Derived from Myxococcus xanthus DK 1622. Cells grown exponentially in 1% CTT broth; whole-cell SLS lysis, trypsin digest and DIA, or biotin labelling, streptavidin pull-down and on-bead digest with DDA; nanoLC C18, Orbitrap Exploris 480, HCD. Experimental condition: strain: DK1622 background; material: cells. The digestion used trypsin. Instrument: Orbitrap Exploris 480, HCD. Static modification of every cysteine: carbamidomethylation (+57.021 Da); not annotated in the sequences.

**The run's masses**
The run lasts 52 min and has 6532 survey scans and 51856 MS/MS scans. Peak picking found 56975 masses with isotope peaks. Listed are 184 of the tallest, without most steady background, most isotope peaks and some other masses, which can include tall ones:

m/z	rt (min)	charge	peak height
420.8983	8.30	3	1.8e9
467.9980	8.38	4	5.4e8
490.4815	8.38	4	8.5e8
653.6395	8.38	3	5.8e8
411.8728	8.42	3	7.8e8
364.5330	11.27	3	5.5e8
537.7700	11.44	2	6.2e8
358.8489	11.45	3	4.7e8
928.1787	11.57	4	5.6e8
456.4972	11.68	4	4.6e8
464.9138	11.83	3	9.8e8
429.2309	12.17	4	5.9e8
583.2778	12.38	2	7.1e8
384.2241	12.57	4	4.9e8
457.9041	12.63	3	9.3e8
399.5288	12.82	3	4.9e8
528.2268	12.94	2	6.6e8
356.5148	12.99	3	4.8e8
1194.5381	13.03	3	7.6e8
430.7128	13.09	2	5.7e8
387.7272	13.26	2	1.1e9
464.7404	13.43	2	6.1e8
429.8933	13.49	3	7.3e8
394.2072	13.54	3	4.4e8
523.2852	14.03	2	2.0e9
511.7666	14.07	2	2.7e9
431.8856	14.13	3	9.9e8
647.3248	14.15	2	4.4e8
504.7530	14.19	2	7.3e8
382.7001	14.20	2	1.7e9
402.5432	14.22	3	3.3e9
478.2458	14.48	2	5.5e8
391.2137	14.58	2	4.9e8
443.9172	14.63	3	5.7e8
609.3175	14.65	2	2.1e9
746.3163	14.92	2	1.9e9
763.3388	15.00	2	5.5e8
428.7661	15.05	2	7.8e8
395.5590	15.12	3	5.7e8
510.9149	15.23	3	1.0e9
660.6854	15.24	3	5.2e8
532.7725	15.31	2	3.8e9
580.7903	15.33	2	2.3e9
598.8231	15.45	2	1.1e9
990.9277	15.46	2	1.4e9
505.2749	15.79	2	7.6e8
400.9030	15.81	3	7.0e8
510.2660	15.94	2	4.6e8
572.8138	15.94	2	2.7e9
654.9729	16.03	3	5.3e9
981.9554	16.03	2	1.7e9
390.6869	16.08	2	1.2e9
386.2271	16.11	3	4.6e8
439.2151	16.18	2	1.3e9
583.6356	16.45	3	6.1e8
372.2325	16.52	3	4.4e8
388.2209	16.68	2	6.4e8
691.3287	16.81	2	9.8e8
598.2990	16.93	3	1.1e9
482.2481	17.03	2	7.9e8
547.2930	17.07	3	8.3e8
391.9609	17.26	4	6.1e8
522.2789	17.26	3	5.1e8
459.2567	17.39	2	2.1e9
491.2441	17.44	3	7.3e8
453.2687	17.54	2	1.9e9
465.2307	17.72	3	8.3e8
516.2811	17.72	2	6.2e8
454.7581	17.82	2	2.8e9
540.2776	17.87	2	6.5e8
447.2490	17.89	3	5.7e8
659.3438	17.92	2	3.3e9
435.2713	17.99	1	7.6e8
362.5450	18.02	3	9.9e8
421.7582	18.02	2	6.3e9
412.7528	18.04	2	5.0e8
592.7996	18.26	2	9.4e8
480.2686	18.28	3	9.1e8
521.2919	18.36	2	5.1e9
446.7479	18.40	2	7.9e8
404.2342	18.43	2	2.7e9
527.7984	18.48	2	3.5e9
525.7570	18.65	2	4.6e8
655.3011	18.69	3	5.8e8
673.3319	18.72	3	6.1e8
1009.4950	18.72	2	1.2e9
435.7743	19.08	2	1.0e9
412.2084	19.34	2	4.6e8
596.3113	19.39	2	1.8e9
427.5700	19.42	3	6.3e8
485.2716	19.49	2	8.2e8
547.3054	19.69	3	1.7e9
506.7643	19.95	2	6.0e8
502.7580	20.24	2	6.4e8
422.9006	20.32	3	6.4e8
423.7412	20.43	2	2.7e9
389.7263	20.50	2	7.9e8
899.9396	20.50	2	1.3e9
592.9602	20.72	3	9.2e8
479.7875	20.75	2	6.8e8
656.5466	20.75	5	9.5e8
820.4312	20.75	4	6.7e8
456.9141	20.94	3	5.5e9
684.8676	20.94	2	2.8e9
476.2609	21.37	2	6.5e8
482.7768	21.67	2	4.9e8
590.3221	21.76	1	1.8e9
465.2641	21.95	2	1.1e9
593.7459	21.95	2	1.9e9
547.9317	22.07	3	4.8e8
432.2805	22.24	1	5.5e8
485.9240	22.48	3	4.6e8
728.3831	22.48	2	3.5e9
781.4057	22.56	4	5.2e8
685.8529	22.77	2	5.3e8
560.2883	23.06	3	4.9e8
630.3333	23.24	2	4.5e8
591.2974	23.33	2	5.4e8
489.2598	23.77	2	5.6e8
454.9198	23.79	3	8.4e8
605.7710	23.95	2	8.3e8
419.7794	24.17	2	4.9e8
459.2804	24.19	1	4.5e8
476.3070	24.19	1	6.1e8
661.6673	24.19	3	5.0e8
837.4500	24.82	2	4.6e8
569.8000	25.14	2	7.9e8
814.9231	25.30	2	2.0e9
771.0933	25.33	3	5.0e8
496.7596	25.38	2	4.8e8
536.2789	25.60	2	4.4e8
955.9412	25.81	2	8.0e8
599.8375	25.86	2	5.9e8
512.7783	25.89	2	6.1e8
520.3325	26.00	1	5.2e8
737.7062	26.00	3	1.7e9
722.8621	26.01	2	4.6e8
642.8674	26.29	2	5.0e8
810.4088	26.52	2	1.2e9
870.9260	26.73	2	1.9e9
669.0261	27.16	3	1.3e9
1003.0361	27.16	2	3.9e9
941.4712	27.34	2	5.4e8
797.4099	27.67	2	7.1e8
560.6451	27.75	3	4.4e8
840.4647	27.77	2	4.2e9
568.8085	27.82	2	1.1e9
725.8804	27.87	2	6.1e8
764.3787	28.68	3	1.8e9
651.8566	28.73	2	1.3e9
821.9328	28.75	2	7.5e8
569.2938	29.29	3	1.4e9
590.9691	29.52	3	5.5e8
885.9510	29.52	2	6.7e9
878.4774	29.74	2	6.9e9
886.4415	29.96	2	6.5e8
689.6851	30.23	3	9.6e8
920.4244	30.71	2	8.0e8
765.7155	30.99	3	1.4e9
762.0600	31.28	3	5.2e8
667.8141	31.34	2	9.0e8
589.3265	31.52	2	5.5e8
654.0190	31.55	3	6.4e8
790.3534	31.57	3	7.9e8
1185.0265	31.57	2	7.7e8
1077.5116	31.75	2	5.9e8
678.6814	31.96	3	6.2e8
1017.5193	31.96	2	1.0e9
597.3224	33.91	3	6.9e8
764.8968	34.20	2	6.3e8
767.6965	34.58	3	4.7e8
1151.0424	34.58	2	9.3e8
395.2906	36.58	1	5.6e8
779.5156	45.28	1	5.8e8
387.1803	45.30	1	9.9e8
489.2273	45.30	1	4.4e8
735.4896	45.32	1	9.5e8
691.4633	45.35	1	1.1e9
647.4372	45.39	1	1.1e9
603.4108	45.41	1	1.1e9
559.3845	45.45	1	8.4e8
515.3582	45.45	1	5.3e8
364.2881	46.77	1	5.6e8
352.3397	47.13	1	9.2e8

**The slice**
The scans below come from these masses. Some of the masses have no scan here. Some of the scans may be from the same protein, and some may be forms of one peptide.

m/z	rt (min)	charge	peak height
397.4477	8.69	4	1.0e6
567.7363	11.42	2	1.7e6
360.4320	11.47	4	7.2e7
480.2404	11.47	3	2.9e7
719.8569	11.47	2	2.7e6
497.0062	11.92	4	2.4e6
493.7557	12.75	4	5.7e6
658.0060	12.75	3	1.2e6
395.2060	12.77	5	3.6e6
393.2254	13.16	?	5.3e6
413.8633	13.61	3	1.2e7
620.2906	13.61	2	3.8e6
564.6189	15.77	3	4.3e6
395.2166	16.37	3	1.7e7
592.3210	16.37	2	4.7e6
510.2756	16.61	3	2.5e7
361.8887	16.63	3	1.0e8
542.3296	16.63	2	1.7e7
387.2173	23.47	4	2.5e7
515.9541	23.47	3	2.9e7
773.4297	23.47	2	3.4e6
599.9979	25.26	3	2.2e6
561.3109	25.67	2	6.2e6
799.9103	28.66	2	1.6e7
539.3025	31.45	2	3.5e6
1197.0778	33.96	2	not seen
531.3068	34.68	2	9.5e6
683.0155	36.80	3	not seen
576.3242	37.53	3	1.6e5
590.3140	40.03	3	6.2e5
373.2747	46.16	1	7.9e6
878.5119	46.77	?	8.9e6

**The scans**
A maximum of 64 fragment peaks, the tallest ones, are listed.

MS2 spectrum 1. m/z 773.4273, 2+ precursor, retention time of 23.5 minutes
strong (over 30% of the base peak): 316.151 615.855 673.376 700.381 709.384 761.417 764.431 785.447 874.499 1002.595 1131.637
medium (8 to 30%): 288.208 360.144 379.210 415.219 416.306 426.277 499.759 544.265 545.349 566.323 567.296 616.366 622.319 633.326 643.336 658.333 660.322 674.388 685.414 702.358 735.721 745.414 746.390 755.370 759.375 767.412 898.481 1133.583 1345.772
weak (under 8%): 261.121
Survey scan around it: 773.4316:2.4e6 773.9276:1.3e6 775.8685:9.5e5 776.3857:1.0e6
Candidate peptides:
1. SLDVEKLSEELRK (almost certain)
Fragment annotation: y3+ +LRK (416.306), y4+ +E (545.349), y5+ +E (674.388), y6+ +S (761.417), y7+ +L (874.499), y8+ +K (1002.595), y9+ +E (1131.637), y9++ (566.323), y10++ +V (615.855), y11++ +D (673.376), b3+ +SLD (316.151), b4+ +V (415.219), b5+ +E (544.265), b7+ +KL (785.447), b11++ (622.319), b12++ +R (700.381), parent-H2O++ (764.431)

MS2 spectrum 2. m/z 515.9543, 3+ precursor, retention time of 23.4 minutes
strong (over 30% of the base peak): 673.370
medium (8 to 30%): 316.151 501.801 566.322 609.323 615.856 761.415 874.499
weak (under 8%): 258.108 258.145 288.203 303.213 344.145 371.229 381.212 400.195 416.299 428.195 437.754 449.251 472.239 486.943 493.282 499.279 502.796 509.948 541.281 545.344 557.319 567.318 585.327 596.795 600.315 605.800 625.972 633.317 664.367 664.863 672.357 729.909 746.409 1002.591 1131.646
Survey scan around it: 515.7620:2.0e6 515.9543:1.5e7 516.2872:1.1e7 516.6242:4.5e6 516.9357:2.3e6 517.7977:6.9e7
Same neutral mass as scan 1, at another charge and at about the same time. Shared peaks include scan 1's y4+, y6+, y7+, y8+, y9+, y9++, y10++ and y11++.
Candidate peptides:
1. SLDVEKLSEELRK (almost certain)
Fragment annotation: y2+ +RK (303.213), y3+ +L (416.299), y4+ +E (545.344), y6+ +SE (761.415), y6++ (381.212), y7+ +L (874.499), y7++ (437.754), y8+ +K (1002.591), y8++ (501.801), y9+ +E (1131.646), y9++ (566.322), y10++ +V (615.856), y11++ +D (673.370), y11+++ (449.251), y12++ +L (729.909), y12+++ (486.943), b3+ +SLD (316.151), b6+ +VEK (672.357), y9-H2O++ (557.319), y11-H2O++ (664.367), parent-H2O+++ (509.948), internal EK (258.145), internal DVE (344.145), internal EKL (371.229), internal DVEK (472.239), y11-H2O++ isotope (664.863)

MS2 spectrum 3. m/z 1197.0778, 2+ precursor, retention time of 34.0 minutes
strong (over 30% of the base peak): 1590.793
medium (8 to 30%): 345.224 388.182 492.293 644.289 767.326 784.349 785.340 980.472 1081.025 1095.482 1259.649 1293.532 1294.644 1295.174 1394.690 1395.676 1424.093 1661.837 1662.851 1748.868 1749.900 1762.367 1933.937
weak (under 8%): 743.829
Candidate peptides: no confident match

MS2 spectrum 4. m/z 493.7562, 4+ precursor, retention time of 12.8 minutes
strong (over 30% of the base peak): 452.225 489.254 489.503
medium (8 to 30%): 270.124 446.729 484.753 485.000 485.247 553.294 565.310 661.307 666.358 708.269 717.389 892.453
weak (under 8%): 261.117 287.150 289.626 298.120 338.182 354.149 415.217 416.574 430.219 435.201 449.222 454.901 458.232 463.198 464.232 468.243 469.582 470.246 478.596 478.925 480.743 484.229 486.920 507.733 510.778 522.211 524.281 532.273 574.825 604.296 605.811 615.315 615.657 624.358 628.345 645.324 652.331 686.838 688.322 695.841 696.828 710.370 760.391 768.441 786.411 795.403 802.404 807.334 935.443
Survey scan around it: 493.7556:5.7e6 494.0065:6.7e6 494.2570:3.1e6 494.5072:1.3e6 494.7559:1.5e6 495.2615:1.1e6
Candidate peptides:
1. QWSHGEVKKPETINYR (almost certain)
Fragment annotation: y2+ +YR (338.182), y3+ +N (452.225), y4+ +I (565.310), y5+ +T (666.358), y6+ +E (795.403), y7+ +P (892.453), y7++ (446.729), y8++ +K (510.778), y9++ +K (574.825), y10++ +V (624.358), y10+++ (416.574), y12++ +GE (717.389), y12+++ (478.596), y13+++ +H (524.281), y14+++ +S (553.294), y15+++ +W (615.315), b4++ (270.124), y3-NH3+ (435.201), b2-NH3+ (298.120), b4-NH3+ (522.211), b4-H2O++ (261.117), b5-H2O++ (289.626), b6-NH3+ (708.269), b6-H2O++ (354.149), b7-NH3+ (807.334), b8-NH3+ (935.443), b9-NH3++ (532.273), b11-NH3++ (645.324), b12-NH3++ (695.841), a2+ (287.150), parent-H2O++++ (489.254), parent-NH3++++ (489.503)

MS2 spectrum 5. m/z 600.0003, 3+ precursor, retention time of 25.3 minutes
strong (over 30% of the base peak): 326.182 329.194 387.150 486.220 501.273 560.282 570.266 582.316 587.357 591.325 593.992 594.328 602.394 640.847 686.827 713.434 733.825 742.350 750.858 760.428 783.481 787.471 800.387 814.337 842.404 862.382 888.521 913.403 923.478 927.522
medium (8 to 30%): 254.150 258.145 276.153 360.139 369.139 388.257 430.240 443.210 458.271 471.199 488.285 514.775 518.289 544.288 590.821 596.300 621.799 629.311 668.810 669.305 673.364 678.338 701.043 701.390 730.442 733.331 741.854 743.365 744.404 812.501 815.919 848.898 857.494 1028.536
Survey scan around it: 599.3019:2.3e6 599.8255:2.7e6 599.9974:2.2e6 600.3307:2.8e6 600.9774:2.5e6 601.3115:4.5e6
Candidate peptides:
1. ELFKPFIYNKLEEK (about even)
Fragment annotation: y2+ +EK (276.153), y6+ (760.428), y7+ +Y (923.478), b4+ (518.289), b10++ (640.847), y2-H2O+ (258.145), b4-NH3+ (501.273), b6-H2O+ (744.404), b7-H2O+ (857.494), parent-H2O+++ (593.992), parent-NH3+++ (594.328)

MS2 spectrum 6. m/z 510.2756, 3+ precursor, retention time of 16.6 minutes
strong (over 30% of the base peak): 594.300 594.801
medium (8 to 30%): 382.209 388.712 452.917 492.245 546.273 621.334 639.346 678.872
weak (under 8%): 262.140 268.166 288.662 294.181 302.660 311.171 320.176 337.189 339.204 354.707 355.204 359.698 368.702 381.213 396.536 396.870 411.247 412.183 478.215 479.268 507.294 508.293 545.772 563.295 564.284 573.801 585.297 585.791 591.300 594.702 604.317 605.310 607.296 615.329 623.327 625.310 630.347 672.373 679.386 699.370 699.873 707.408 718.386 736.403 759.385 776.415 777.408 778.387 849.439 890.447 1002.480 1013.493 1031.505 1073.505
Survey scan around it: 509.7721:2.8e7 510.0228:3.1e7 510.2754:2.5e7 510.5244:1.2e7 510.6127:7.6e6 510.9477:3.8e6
Candidate peptides:
1. ATPLQKGELISEDK (more likely than not)
Fragment annotation: y2+ +DK (262.140), y4+ +SE (478.215), y5+ +I (591.300), y8+ +GEL (890.447), y10++ +QK (573.801), y11++ +L (630.347), y12++ +P (678.872), y12+++ (452.917)
Probably co-isolated: EKPGINPLPAGADGRPAGYR/4 at m/z 509.77, with y5+ (563.295), b6+ (639.346), b7+ (736.403), y7+ (776.415)

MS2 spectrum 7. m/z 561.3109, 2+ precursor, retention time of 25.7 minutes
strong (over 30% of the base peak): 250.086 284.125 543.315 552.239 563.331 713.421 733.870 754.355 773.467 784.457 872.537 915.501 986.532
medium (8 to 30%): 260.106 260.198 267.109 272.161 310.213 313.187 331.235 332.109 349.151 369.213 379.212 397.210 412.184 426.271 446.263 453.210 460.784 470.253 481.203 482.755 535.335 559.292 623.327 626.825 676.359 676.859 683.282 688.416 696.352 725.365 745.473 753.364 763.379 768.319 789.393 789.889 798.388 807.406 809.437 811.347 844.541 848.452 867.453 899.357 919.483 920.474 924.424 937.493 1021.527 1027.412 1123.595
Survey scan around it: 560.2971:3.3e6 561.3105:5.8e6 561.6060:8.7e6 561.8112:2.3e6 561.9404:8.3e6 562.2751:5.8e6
Candidate peptides:
1. AIQLHPLVCA (almost certain)
Fragment annotation: y2+ +CA (250.086), y3+ +V (349.151), y5+ +PL (559.292), y6+ +H (696.352), y7+ +L (809.437), y8+ +Q (937.493), b3+ +AIQ (313.187), b4+ +L (426.271), b5+ +H (563.331), b7+ +PL (773.467), b8+ +V (872.537), y8-NH3+ (920.474), a5+ (535.335), a7+ (745.473), a8+ (844.541), internal PLV (310.213), internal QLH (379.212)

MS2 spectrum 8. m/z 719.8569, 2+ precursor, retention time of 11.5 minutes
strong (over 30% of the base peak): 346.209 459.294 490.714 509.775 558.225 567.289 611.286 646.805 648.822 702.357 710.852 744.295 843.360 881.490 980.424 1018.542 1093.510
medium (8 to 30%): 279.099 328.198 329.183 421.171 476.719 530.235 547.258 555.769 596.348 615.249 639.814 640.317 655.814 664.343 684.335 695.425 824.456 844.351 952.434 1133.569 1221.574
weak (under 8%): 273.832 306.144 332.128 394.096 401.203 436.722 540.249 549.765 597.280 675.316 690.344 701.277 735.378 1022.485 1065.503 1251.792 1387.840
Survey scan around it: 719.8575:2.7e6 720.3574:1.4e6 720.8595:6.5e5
Candidate peptides:
1. AAYDHGEVHLQAK (almost certain)
Fragment annotation: y3+ +QAK (346.209), y4+ +L (459.294), y5+ +H (596.348), y6+ +V (695.425), y7+ +E (824.456), y8+ +G (881.490), y9+ +H (1018.542), y9++ (509.775), y10+ +D (1133.569), y10++ (567.289), y11++ +Y (648.822), y12++ +A (684.335), b3+ +AAY (306.144), b4+ +D (421.171), b5+ +H (558.225), b6+ +G (615.249), b7+ +E (744.295), b8+ +V (843.360), b9+ +H (980.424), b9++ (490.714), b10+ +L (1093.510), b10++ (547.258), b11+ +Q (1221.574), b11++ (611.286), b12++ +A (646.805), y3-H2O+ (328.198), y3-NH3+ (329.183), y11-H2O++ (639.814), y11-NH3++ (640.317), a5+ (530.235), parent-H2O++ (710.852), internal YD (279.099)

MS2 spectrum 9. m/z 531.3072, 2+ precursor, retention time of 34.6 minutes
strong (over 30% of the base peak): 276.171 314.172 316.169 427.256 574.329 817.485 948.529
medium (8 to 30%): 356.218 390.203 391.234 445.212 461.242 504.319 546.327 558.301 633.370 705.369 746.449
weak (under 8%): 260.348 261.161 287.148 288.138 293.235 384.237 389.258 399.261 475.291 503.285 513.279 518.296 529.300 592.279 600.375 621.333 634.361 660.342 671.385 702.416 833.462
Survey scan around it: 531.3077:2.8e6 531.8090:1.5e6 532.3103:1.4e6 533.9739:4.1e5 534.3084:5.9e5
Candidate peptides:
1. IMALELFKP (almost certain)
Fragment annotation: y3+ +FKP (391.234), y4+ +L (504.319), y5+ +E (633.370), y6+ +L (746.449), y7+ +A (817.485), y8+ +M (948.529), b3+ +IMA (316.169), b5+ +LE (558.301), b6+ +L (671.385), internal LF (261.161), internal FK (276.171), internal ALE (314.172), internal LEL (356.218), internal LFK (389.258), internal ELF (390.203), internal ALEL (427.256), internal MALE (445.212)

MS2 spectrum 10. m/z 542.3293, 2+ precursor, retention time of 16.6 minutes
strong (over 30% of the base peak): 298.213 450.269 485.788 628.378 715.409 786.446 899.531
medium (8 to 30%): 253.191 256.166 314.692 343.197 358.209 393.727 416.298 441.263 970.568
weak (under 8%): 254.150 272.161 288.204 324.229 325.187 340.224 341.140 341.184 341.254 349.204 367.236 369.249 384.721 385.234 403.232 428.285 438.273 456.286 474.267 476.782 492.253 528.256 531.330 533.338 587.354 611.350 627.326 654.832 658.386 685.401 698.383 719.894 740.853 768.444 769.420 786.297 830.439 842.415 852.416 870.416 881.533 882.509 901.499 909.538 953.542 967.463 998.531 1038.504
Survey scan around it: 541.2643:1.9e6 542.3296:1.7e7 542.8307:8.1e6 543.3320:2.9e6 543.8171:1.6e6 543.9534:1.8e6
Candidate peptides:
1. IALASPDKIR (almost certain)
Fragment annotation: y2+ +IR (288.204), y3+ +K (416.298), y4+ +D (531.330), y5+ +P (628.378), y5++ (314.692), y6+ +S (715.409), y6++ (358.209), y7+ +A (786.446), y7++ (393.727), y8+ +L (899.531), y8++ (450.269), y9+ +A (970.568), y9++ (485.788), b3+ +IAL (298.213), b4+ +A (369.249), b5+ +S (456.286), b9+ (909.538), y5-NH3+ (611.350), y6-NH3+ (698.383), y6-H2O++ (349.204), y7-NH3+ (769.420), y7-H2O++ (384.721), y8-NH3+ (882.509), y8-H2O++ (441.263), y9-NH3+ (953.542), y9-H2O++ (476.782), b5-H2O+ (438.273), a4+ (341.254), a5+ (428.285), internal LAS-H2O (254.150), internal ALA (256.166), internal LAS (272.161), internal PDK (341.184), internal ALAS (343.197)

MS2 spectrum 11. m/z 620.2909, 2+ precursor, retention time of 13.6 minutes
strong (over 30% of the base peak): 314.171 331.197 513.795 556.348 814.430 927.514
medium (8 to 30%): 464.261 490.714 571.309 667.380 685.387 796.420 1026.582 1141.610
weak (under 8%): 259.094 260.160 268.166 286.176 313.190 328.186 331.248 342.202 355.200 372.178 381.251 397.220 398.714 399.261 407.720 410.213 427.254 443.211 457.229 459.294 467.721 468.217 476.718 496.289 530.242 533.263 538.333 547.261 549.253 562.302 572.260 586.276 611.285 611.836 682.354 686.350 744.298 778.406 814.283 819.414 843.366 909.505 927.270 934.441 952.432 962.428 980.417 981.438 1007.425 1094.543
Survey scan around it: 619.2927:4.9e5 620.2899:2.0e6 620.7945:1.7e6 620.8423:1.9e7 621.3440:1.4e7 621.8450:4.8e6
Against scan 8, this peptide measures about 199.13 Da lighter. Shared peaks include scan 8's b7+, b8+, b9+, b9++ and b10++. Moved by the same mass: that scan's y4+ to 260.160 (y2+ here), y5+ to 397.220 (y3+ here), y6+ to 496.289 (y4+ here), y8+ to 682.354 (y6+ here), y9+ to 819.414 (y7+ here).
Candidate peptides:
1. AAYDHGEVHLQ (highly likely)
Fragment annotation: y2+ +LQ (260.160), y3+ +H (397.220), y4+ +V (496.289), y6+ +GE (682.354), y7+ +H (819.414), y7++ (410.213), y8+ +D (934.441), y8++ (467.721), y9++ +Y (549.253), b7+ (744.298), b8+ +V (843.366), b9+ +H (980.417), b9++ (490.714), b10++ +L (547.261), a9+ (952.432), parent-H2O++ (611.285)

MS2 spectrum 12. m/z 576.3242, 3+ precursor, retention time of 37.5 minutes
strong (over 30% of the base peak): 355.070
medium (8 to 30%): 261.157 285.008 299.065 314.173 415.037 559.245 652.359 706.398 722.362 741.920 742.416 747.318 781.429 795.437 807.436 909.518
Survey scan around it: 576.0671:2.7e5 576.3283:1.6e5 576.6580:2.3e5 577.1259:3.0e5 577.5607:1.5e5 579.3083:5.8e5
Candidate peptides:
1. IMALELFKPFIYNK (highly likely)
Fragment annotation: y2+ +NK (261.157), y6+ (781.429), y7+ +K (909.518), y11++ (706.398), y12++ +A (741.920), y13++ +M (807.436), internal ALE (314.173), y12++ isotope (742.416)

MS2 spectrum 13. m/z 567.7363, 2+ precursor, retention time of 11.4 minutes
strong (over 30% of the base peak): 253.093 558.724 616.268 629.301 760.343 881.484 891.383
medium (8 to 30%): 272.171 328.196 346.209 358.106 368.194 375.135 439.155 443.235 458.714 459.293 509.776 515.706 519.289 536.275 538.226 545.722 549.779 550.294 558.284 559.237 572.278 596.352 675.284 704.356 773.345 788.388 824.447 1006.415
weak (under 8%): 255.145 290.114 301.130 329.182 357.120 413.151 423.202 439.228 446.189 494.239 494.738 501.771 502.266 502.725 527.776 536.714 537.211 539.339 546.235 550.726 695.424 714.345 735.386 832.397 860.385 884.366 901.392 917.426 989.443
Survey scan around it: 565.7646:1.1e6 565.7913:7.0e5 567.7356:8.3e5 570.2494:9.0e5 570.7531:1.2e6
Candidate peptides:
1. QDMMGEGNPR (almost certain)
Fragment annotation: y2+ +PR (272.171), y4+ +GN (443.235), y5+ +E (572.278), y6+ +G (629.301), y7+ +M (760.343), y8+ +M (891.383), y8++ (446.189), y9+ +D (1006.415), b3+ +QDM (375.135), y2-NH3+ (255.145), b3-H2O+ (357.120), b3-NH3+ (358.106), parent-H2O++ (558.724)

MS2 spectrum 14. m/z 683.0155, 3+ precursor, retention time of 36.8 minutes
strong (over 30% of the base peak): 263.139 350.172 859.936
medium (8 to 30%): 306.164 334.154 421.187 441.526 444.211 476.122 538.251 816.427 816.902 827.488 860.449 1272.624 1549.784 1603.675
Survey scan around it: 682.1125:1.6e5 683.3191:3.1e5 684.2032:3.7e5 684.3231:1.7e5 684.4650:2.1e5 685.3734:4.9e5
Candidate peptides: no peptide assigned

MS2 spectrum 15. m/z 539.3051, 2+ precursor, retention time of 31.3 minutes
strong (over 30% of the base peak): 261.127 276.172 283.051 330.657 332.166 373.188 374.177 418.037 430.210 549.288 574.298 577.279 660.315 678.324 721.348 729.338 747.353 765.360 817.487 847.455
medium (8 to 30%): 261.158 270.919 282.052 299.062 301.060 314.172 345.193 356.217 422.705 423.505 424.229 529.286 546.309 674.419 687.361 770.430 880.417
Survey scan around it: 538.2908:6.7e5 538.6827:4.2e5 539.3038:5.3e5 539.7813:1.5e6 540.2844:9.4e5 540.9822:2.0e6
Against scan 9, the neutral mass is about 16.00 Da heavier. Shared peaks include scan 9's y7+. Moved by the same mass: scan 9's b3+ to 332.166, b5+ to 574.298.
Candidate peptides:
1. IM[Oxidation]ALELFKP (almost certain)
Fragment annotation: y7+ (817.487), b2+ +IM[Oxidation] (261.127), b3+ +A (332.166), b5+ +LE (574.298), b6+ +L (687.361)

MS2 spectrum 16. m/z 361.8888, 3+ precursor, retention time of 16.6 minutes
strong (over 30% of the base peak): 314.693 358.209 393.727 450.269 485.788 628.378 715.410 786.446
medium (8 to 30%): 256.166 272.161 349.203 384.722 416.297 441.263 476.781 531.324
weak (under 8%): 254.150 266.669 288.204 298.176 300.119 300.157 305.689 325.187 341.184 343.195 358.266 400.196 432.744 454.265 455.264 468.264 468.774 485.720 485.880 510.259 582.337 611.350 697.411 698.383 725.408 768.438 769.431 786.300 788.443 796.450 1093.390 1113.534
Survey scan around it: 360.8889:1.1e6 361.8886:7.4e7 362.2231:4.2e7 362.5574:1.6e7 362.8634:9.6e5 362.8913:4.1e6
The same neutral mass as scan 10, at another charge and at about the same time. The peaks in common include scan 10's y5+, y5++, y6+, y6++, y7+, y7++, y8++ and y9++.
Candidate peptides:
1. IALASPDKIR (almost certain)
Fragment annotation: y2+ +IR (288.204), y3+ +K (416.297), y4+ +D (531.324), y5+ +P (628.378), y5++ (314.693), y6+ +S (715.410), y6++ (358.209), y7+ +A (786.446), y7++ (393.727), y8++ +L (450.269), y9++ +A (485.788), b8+ (796.450), y5-NH3+ (611.350), y5-H2O++ (305.689), y6-NH3+ (698.383), y6-H2O++ (349.203), y7-H2O+ (768.438), y7-H2O++ (384.722), y8-H2O++ (441.263), y9-H2O++ (476.781), internal LAS-H2O (254.150), internal ALA (256.166), internal LAS (272.161), internal SPD (300.119), internal PDK (341.184), internal ALAS (343.195), internal PDKI (454.265)

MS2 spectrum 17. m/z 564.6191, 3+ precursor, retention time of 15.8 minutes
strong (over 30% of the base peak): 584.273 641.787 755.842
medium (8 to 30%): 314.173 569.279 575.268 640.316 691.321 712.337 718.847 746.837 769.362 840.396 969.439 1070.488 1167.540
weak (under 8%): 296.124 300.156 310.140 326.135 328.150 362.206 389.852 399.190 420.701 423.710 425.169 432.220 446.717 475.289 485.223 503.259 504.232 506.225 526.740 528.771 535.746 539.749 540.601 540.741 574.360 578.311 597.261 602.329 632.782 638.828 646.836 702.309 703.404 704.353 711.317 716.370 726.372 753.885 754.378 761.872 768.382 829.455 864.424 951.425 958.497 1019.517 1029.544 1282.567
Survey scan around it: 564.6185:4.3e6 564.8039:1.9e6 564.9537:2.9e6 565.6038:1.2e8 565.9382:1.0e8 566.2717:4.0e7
Candidate peptides:
1. GVVCEKCGVEVIQSK (highly likely)
Fragment annotation: y3+ +QSK (362.206), y4+ +I (475.289), y5+ +V (574.360), y6+ +E (703.404), y9+ +CGV (1019.517), y11++ +EK (638.828), y12++ +C (718.847), y13++ +V (768.382)

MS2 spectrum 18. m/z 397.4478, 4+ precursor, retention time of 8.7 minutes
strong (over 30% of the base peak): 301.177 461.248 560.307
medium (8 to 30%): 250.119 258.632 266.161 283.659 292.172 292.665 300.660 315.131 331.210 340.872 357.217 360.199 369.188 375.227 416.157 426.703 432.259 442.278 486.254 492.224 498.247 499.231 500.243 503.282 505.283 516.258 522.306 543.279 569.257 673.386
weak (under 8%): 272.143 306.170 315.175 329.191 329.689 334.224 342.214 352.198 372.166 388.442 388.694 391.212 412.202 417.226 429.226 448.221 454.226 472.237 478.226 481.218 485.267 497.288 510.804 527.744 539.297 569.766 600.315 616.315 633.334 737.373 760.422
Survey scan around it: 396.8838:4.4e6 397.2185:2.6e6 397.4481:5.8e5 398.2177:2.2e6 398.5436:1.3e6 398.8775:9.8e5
Candidate peptides:
1. LDRDTHGGMATTVGR (highly likely)
Fragment annotation: y3+ +VGR (331.210), y4+ +T (432.259), b4+ (500.243), b8++ (426.703), b9++ +M (492.224), b10++ +A (527.744), b11-H2O++ (569.257)
Probably co-isolated: KHYSLGQEVK/3 at m/z 396.88, with b2+ (266.161), y3+ (375.227), b3+ (429.226), y4+ (503.282), b4+ (516.258), y5+ (560.307), y6+ (673.386), y7+ (760.422)

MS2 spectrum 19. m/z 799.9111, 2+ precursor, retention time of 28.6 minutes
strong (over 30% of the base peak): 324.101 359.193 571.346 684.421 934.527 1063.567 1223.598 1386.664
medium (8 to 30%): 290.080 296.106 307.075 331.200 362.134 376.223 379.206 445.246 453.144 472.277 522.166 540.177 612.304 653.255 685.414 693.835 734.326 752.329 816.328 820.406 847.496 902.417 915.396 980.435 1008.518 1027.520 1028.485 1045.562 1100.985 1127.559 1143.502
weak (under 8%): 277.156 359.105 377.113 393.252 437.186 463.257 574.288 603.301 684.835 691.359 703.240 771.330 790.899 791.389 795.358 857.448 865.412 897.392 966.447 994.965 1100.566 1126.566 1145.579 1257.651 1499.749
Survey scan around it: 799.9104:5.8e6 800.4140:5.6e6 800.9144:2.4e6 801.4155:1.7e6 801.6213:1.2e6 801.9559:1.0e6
Candidate peptides:
1. VLYCESYIVLDPK (almost certain)
Fragment annotation: y3+ +DPK (359.193), y4+ +L (472.277), y5+ +V (571.346), y7+ +YI (847.496), y8+ +S (934.527), y9+ +E (1063.567), y10+ +C (1223.598), y10++ (612.304), y11+ +Y (1386.664), y11++ (693.835), y12+ +L (1499.749), b3+ +VLY (376.223), b6+ +CES (752.329), b7+ +Y (915.396), b8+ +I (1028.485), y9-H2O+ (1045.562), y10-H2O++ (603.301), y11-H2O++ (684.835), b6-H2O+ (734.326), parent-H2O++ (790.899), internal LY (277.156), internal CE (290.080), internal YC-CO (296.106), internal YC (324.101), internal CES-H2O (359.105), internal CES (377.113), internal LYC (437.186), internal YCE (453.144), internal SYIV (463.257), internal YCES (540.177)

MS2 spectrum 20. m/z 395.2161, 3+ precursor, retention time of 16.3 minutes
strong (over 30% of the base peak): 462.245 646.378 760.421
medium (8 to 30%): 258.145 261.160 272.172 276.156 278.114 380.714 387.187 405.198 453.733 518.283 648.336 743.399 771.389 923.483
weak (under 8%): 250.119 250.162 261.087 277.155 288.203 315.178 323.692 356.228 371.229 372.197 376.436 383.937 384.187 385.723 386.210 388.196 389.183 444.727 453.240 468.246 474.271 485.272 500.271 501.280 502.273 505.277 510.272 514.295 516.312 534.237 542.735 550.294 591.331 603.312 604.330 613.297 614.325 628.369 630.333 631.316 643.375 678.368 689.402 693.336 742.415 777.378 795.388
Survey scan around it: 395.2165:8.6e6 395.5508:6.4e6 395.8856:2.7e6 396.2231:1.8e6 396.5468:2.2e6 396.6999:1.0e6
Candidate peptides:
1. FIYNKLEEK (almost certain)
Fragment annotation: y2+ +EK (276.156), y3+ +E (405.198), y4+ +L (518.283), y5+ +K (646.378), y5++ (323.692), y6+ +N (760.421), y6++ (380.714), y7+ +Y (923.483), y7++ (462.245), b2+ +FI (261.160), y2-H2O+ (258.145), y3-H2O+ (387.187), y4-H2O+ (500.271), y5-H2O+ (628.369), y5-NH3++ (315.178), y6-H2O+ (742.415), y6-NH3+ (743.399), y6-NH3++ (372.197), y7-H2O++ (453.240), y7-NH3++ (453.733), internal YN-CO (250.119), internal IY (277.155), internal YN (278.114), internal NKL (356.228), internal KLE (371.229), internal NKLE (485.272)

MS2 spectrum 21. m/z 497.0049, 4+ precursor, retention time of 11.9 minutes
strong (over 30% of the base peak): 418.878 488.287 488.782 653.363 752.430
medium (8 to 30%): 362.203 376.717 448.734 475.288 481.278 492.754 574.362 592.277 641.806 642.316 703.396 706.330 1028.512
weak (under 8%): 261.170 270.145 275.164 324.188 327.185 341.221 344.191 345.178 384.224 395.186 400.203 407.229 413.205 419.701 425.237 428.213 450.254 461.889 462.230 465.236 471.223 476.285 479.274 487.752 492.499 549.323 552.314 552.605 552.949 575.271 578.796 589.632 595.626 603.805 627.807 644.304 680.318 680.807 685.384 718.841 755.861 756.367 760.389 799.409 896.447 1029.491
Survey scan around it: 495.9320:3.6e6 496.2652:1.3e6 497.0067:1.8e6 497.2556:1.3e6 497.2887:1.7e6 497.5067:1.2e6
Against scan 17, the neutral mass is about 293.16 Da heavier. Recurring here: that scan's y3+, y4+, y5+, y6+ and y12++.
Candidate peptides:
1. HRGVVCEKCGVEVIQSK (almost certain)
Fragment annotation: y3+ +QSK (362.203), y4+ +I (475.288), y5+ +V (574.362), y6+ +E (703.396), y12++ (718.841), b4+ (450.254), b5+ +V (549.323), b5++ (275.164), b7++ +CE (419.701), b10++ +KCG (592.277), b10+++ (395.186), b11++ +V (641.806), b11+++ (428.213), b12++ +E (706.330), b12+++ (471.223), b13++ +V (755.861), y3-H2O+ (344.191), y3-NH3+ (345.178), y6-H2O+ (685.384), parent-H2O++++ (492.499), parent-NH3++++ (492.754), b13++ isotope (756.367)

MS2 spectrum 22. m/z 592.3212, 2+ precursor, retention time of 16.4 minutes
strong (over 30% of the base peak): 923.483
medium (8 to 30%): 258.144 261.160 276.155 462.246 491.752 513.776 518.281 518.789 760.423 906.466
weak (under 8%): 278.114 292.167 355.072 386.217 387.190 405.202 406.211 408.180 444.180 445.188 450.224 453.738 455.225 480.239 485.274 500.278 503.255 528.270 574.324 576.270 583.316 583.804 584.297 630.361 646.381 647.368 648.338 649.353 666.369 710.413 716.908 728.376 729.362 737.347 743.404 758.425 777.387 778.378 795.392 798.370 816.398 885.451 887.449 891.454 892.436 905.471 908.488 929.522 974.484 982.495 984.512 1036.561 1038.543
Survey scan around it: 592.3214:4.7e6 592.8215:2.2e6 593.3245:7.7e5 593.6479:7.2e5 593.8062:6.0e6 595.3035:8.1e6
Same neutral mass as scan 20, at another charge and at about the same time. Recurring here: that scan's b2+, y2+, y3+, y4+, y5+, y6+, y7+ and y7++.
Candidate peptides:
1. FIYNKLEEK (almost certain)
Fragment annotation: y2+ +EK (276.155), y3+ +E (405.202), y4+ +L (518.281), y5+ +K (646.381), y6+ +N (760.423), y7+ +Y (923.483), y7++ (462.246), y8+ +I (1036.561), y8++ (518.789), b2+ +FI (261.160), b5+ +YNK (666.369), b7+ +LE (908.488), y2-H2O+ (258.144), y3-H2O+ (387.190), y4-H2O+ (500.278), y6-NH3+ (743.404), y7-H2O+ (905.471), y7-NH3+ (906.466), y7-NH3++ (453.738), b3-H2O+ (406.211), b7-NH3+ (891.454), parent-H2O++ (583.316), parent-NH3++ (583.804), internal YN (278.114), internal NKLE (485.274)

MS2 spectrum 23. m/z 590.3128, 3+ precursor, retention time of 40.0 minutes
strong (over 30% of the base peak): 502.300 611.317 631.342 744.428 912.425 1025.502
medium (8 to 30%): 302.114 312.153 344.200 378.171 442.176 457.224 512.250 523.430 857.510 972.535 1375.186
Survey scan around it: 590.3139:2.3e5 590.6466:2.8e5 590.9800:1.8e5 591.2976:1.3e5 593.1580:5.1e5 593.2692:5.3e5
Candidate peptides:
1. ERPEVWDILEDVIR (almost certain)
Fragment annotation: y4+ (502.300), y5+ +E (631.342), y6+ +L (744.428), y7+ +I (857.510), y8+ +D (972.535), b4+ (512.250), b5+ +V (611.317), b7+ +WD (912.425), b8+ +I (1025.502), internal WD (302.114)

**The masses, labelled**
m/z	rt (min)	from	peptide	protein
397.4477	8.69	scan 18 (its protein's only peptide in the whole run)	LDRDTHGGMATTVGR	asd (rests on one peptide)
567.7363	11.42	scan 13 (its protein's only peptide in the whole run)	QDMMGEGNPR	Uncharacterized protein (Q1D5A4) (rests on one peptide)
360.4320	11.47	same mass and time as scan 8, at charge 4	AAYDHGEVHLQAK	rpoC
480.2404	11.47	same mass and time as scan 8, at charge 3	AAYDHGEVHLQAK	rpoC
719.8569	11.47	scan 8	AAYDHGEVHLQAK	rpoC
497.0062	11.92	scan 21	HRGVVCEKCGVEVIQSK	rpoC
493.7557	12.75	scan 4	QWSHGEVKKPETINYR	rpoC
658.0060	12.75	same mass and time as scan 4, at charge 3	QWSHGEVKKPETINYR	rpoC
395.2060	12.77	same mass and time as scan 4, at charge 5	QWSHGEVKKPETINYR	rpoC
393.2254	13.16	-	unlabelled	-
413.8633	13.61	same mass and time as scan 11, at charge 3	AAYDHGEVHLQ	rpoC
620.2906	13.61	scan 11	AAYDHGEVHLQ	rpoC
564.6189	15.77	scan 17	GVVCEKCGVEVIQSK	rpoC
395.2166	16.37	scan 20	FIYNKLEEK	rpoC
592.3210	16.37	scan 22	FIYNKLEEK	rpoC
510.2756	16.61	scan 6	ATPLQKGELISEDK (uncertain)	rpoC, if the peptide is right
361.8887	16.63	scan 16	IALASPDKIR	rpoC
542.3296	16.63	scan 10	IALASPDKIR	rpoC
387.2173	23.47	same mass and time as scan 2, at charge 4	SLDVEKLSEELRK	rpoC
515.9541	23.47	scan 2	SLDVEKLSEELRK	rpoC
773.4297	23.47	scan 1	SLDVEKLSEELRK	rpoC
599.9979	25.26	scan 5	ELFKPFIYNKLEEK (uncertain)	rpoC, if the peptide is right
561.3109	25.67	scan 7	AIQLHPLVCA	rpoC
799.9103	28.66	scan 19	VLYCESYIVLDPK	rpoC
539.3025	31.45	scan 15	IM[Oxidation]ALELFKP	rpoC
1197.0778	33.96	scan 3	unlabelled	-
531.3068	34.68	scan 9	IMALELFKP	rpoC
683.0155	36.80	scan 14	unlabelled	-
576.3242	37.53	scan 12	IMALELFKPFIYNK	rpoC
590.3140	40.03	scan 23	ERPEVWDILEDVIR	rpoC
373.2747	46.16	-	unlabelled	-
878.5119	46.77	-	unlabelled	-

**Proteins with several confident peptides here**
- Scans 1, 2, 4, 7, 8, 9, 10, 11, 12, 15, 16, 17, 19, 20, 21, 22 and 23: 13 peptides of DNA-directed RNA polymerase subunit beta' (rpoC, Q1D7U2). These scans cover residues 22-47, 80-96, 138-150, 192-204, 372-389, 405-418, 447-456 and 536-548 of its 1403 residues. Scans 5 and 6 may belong here too.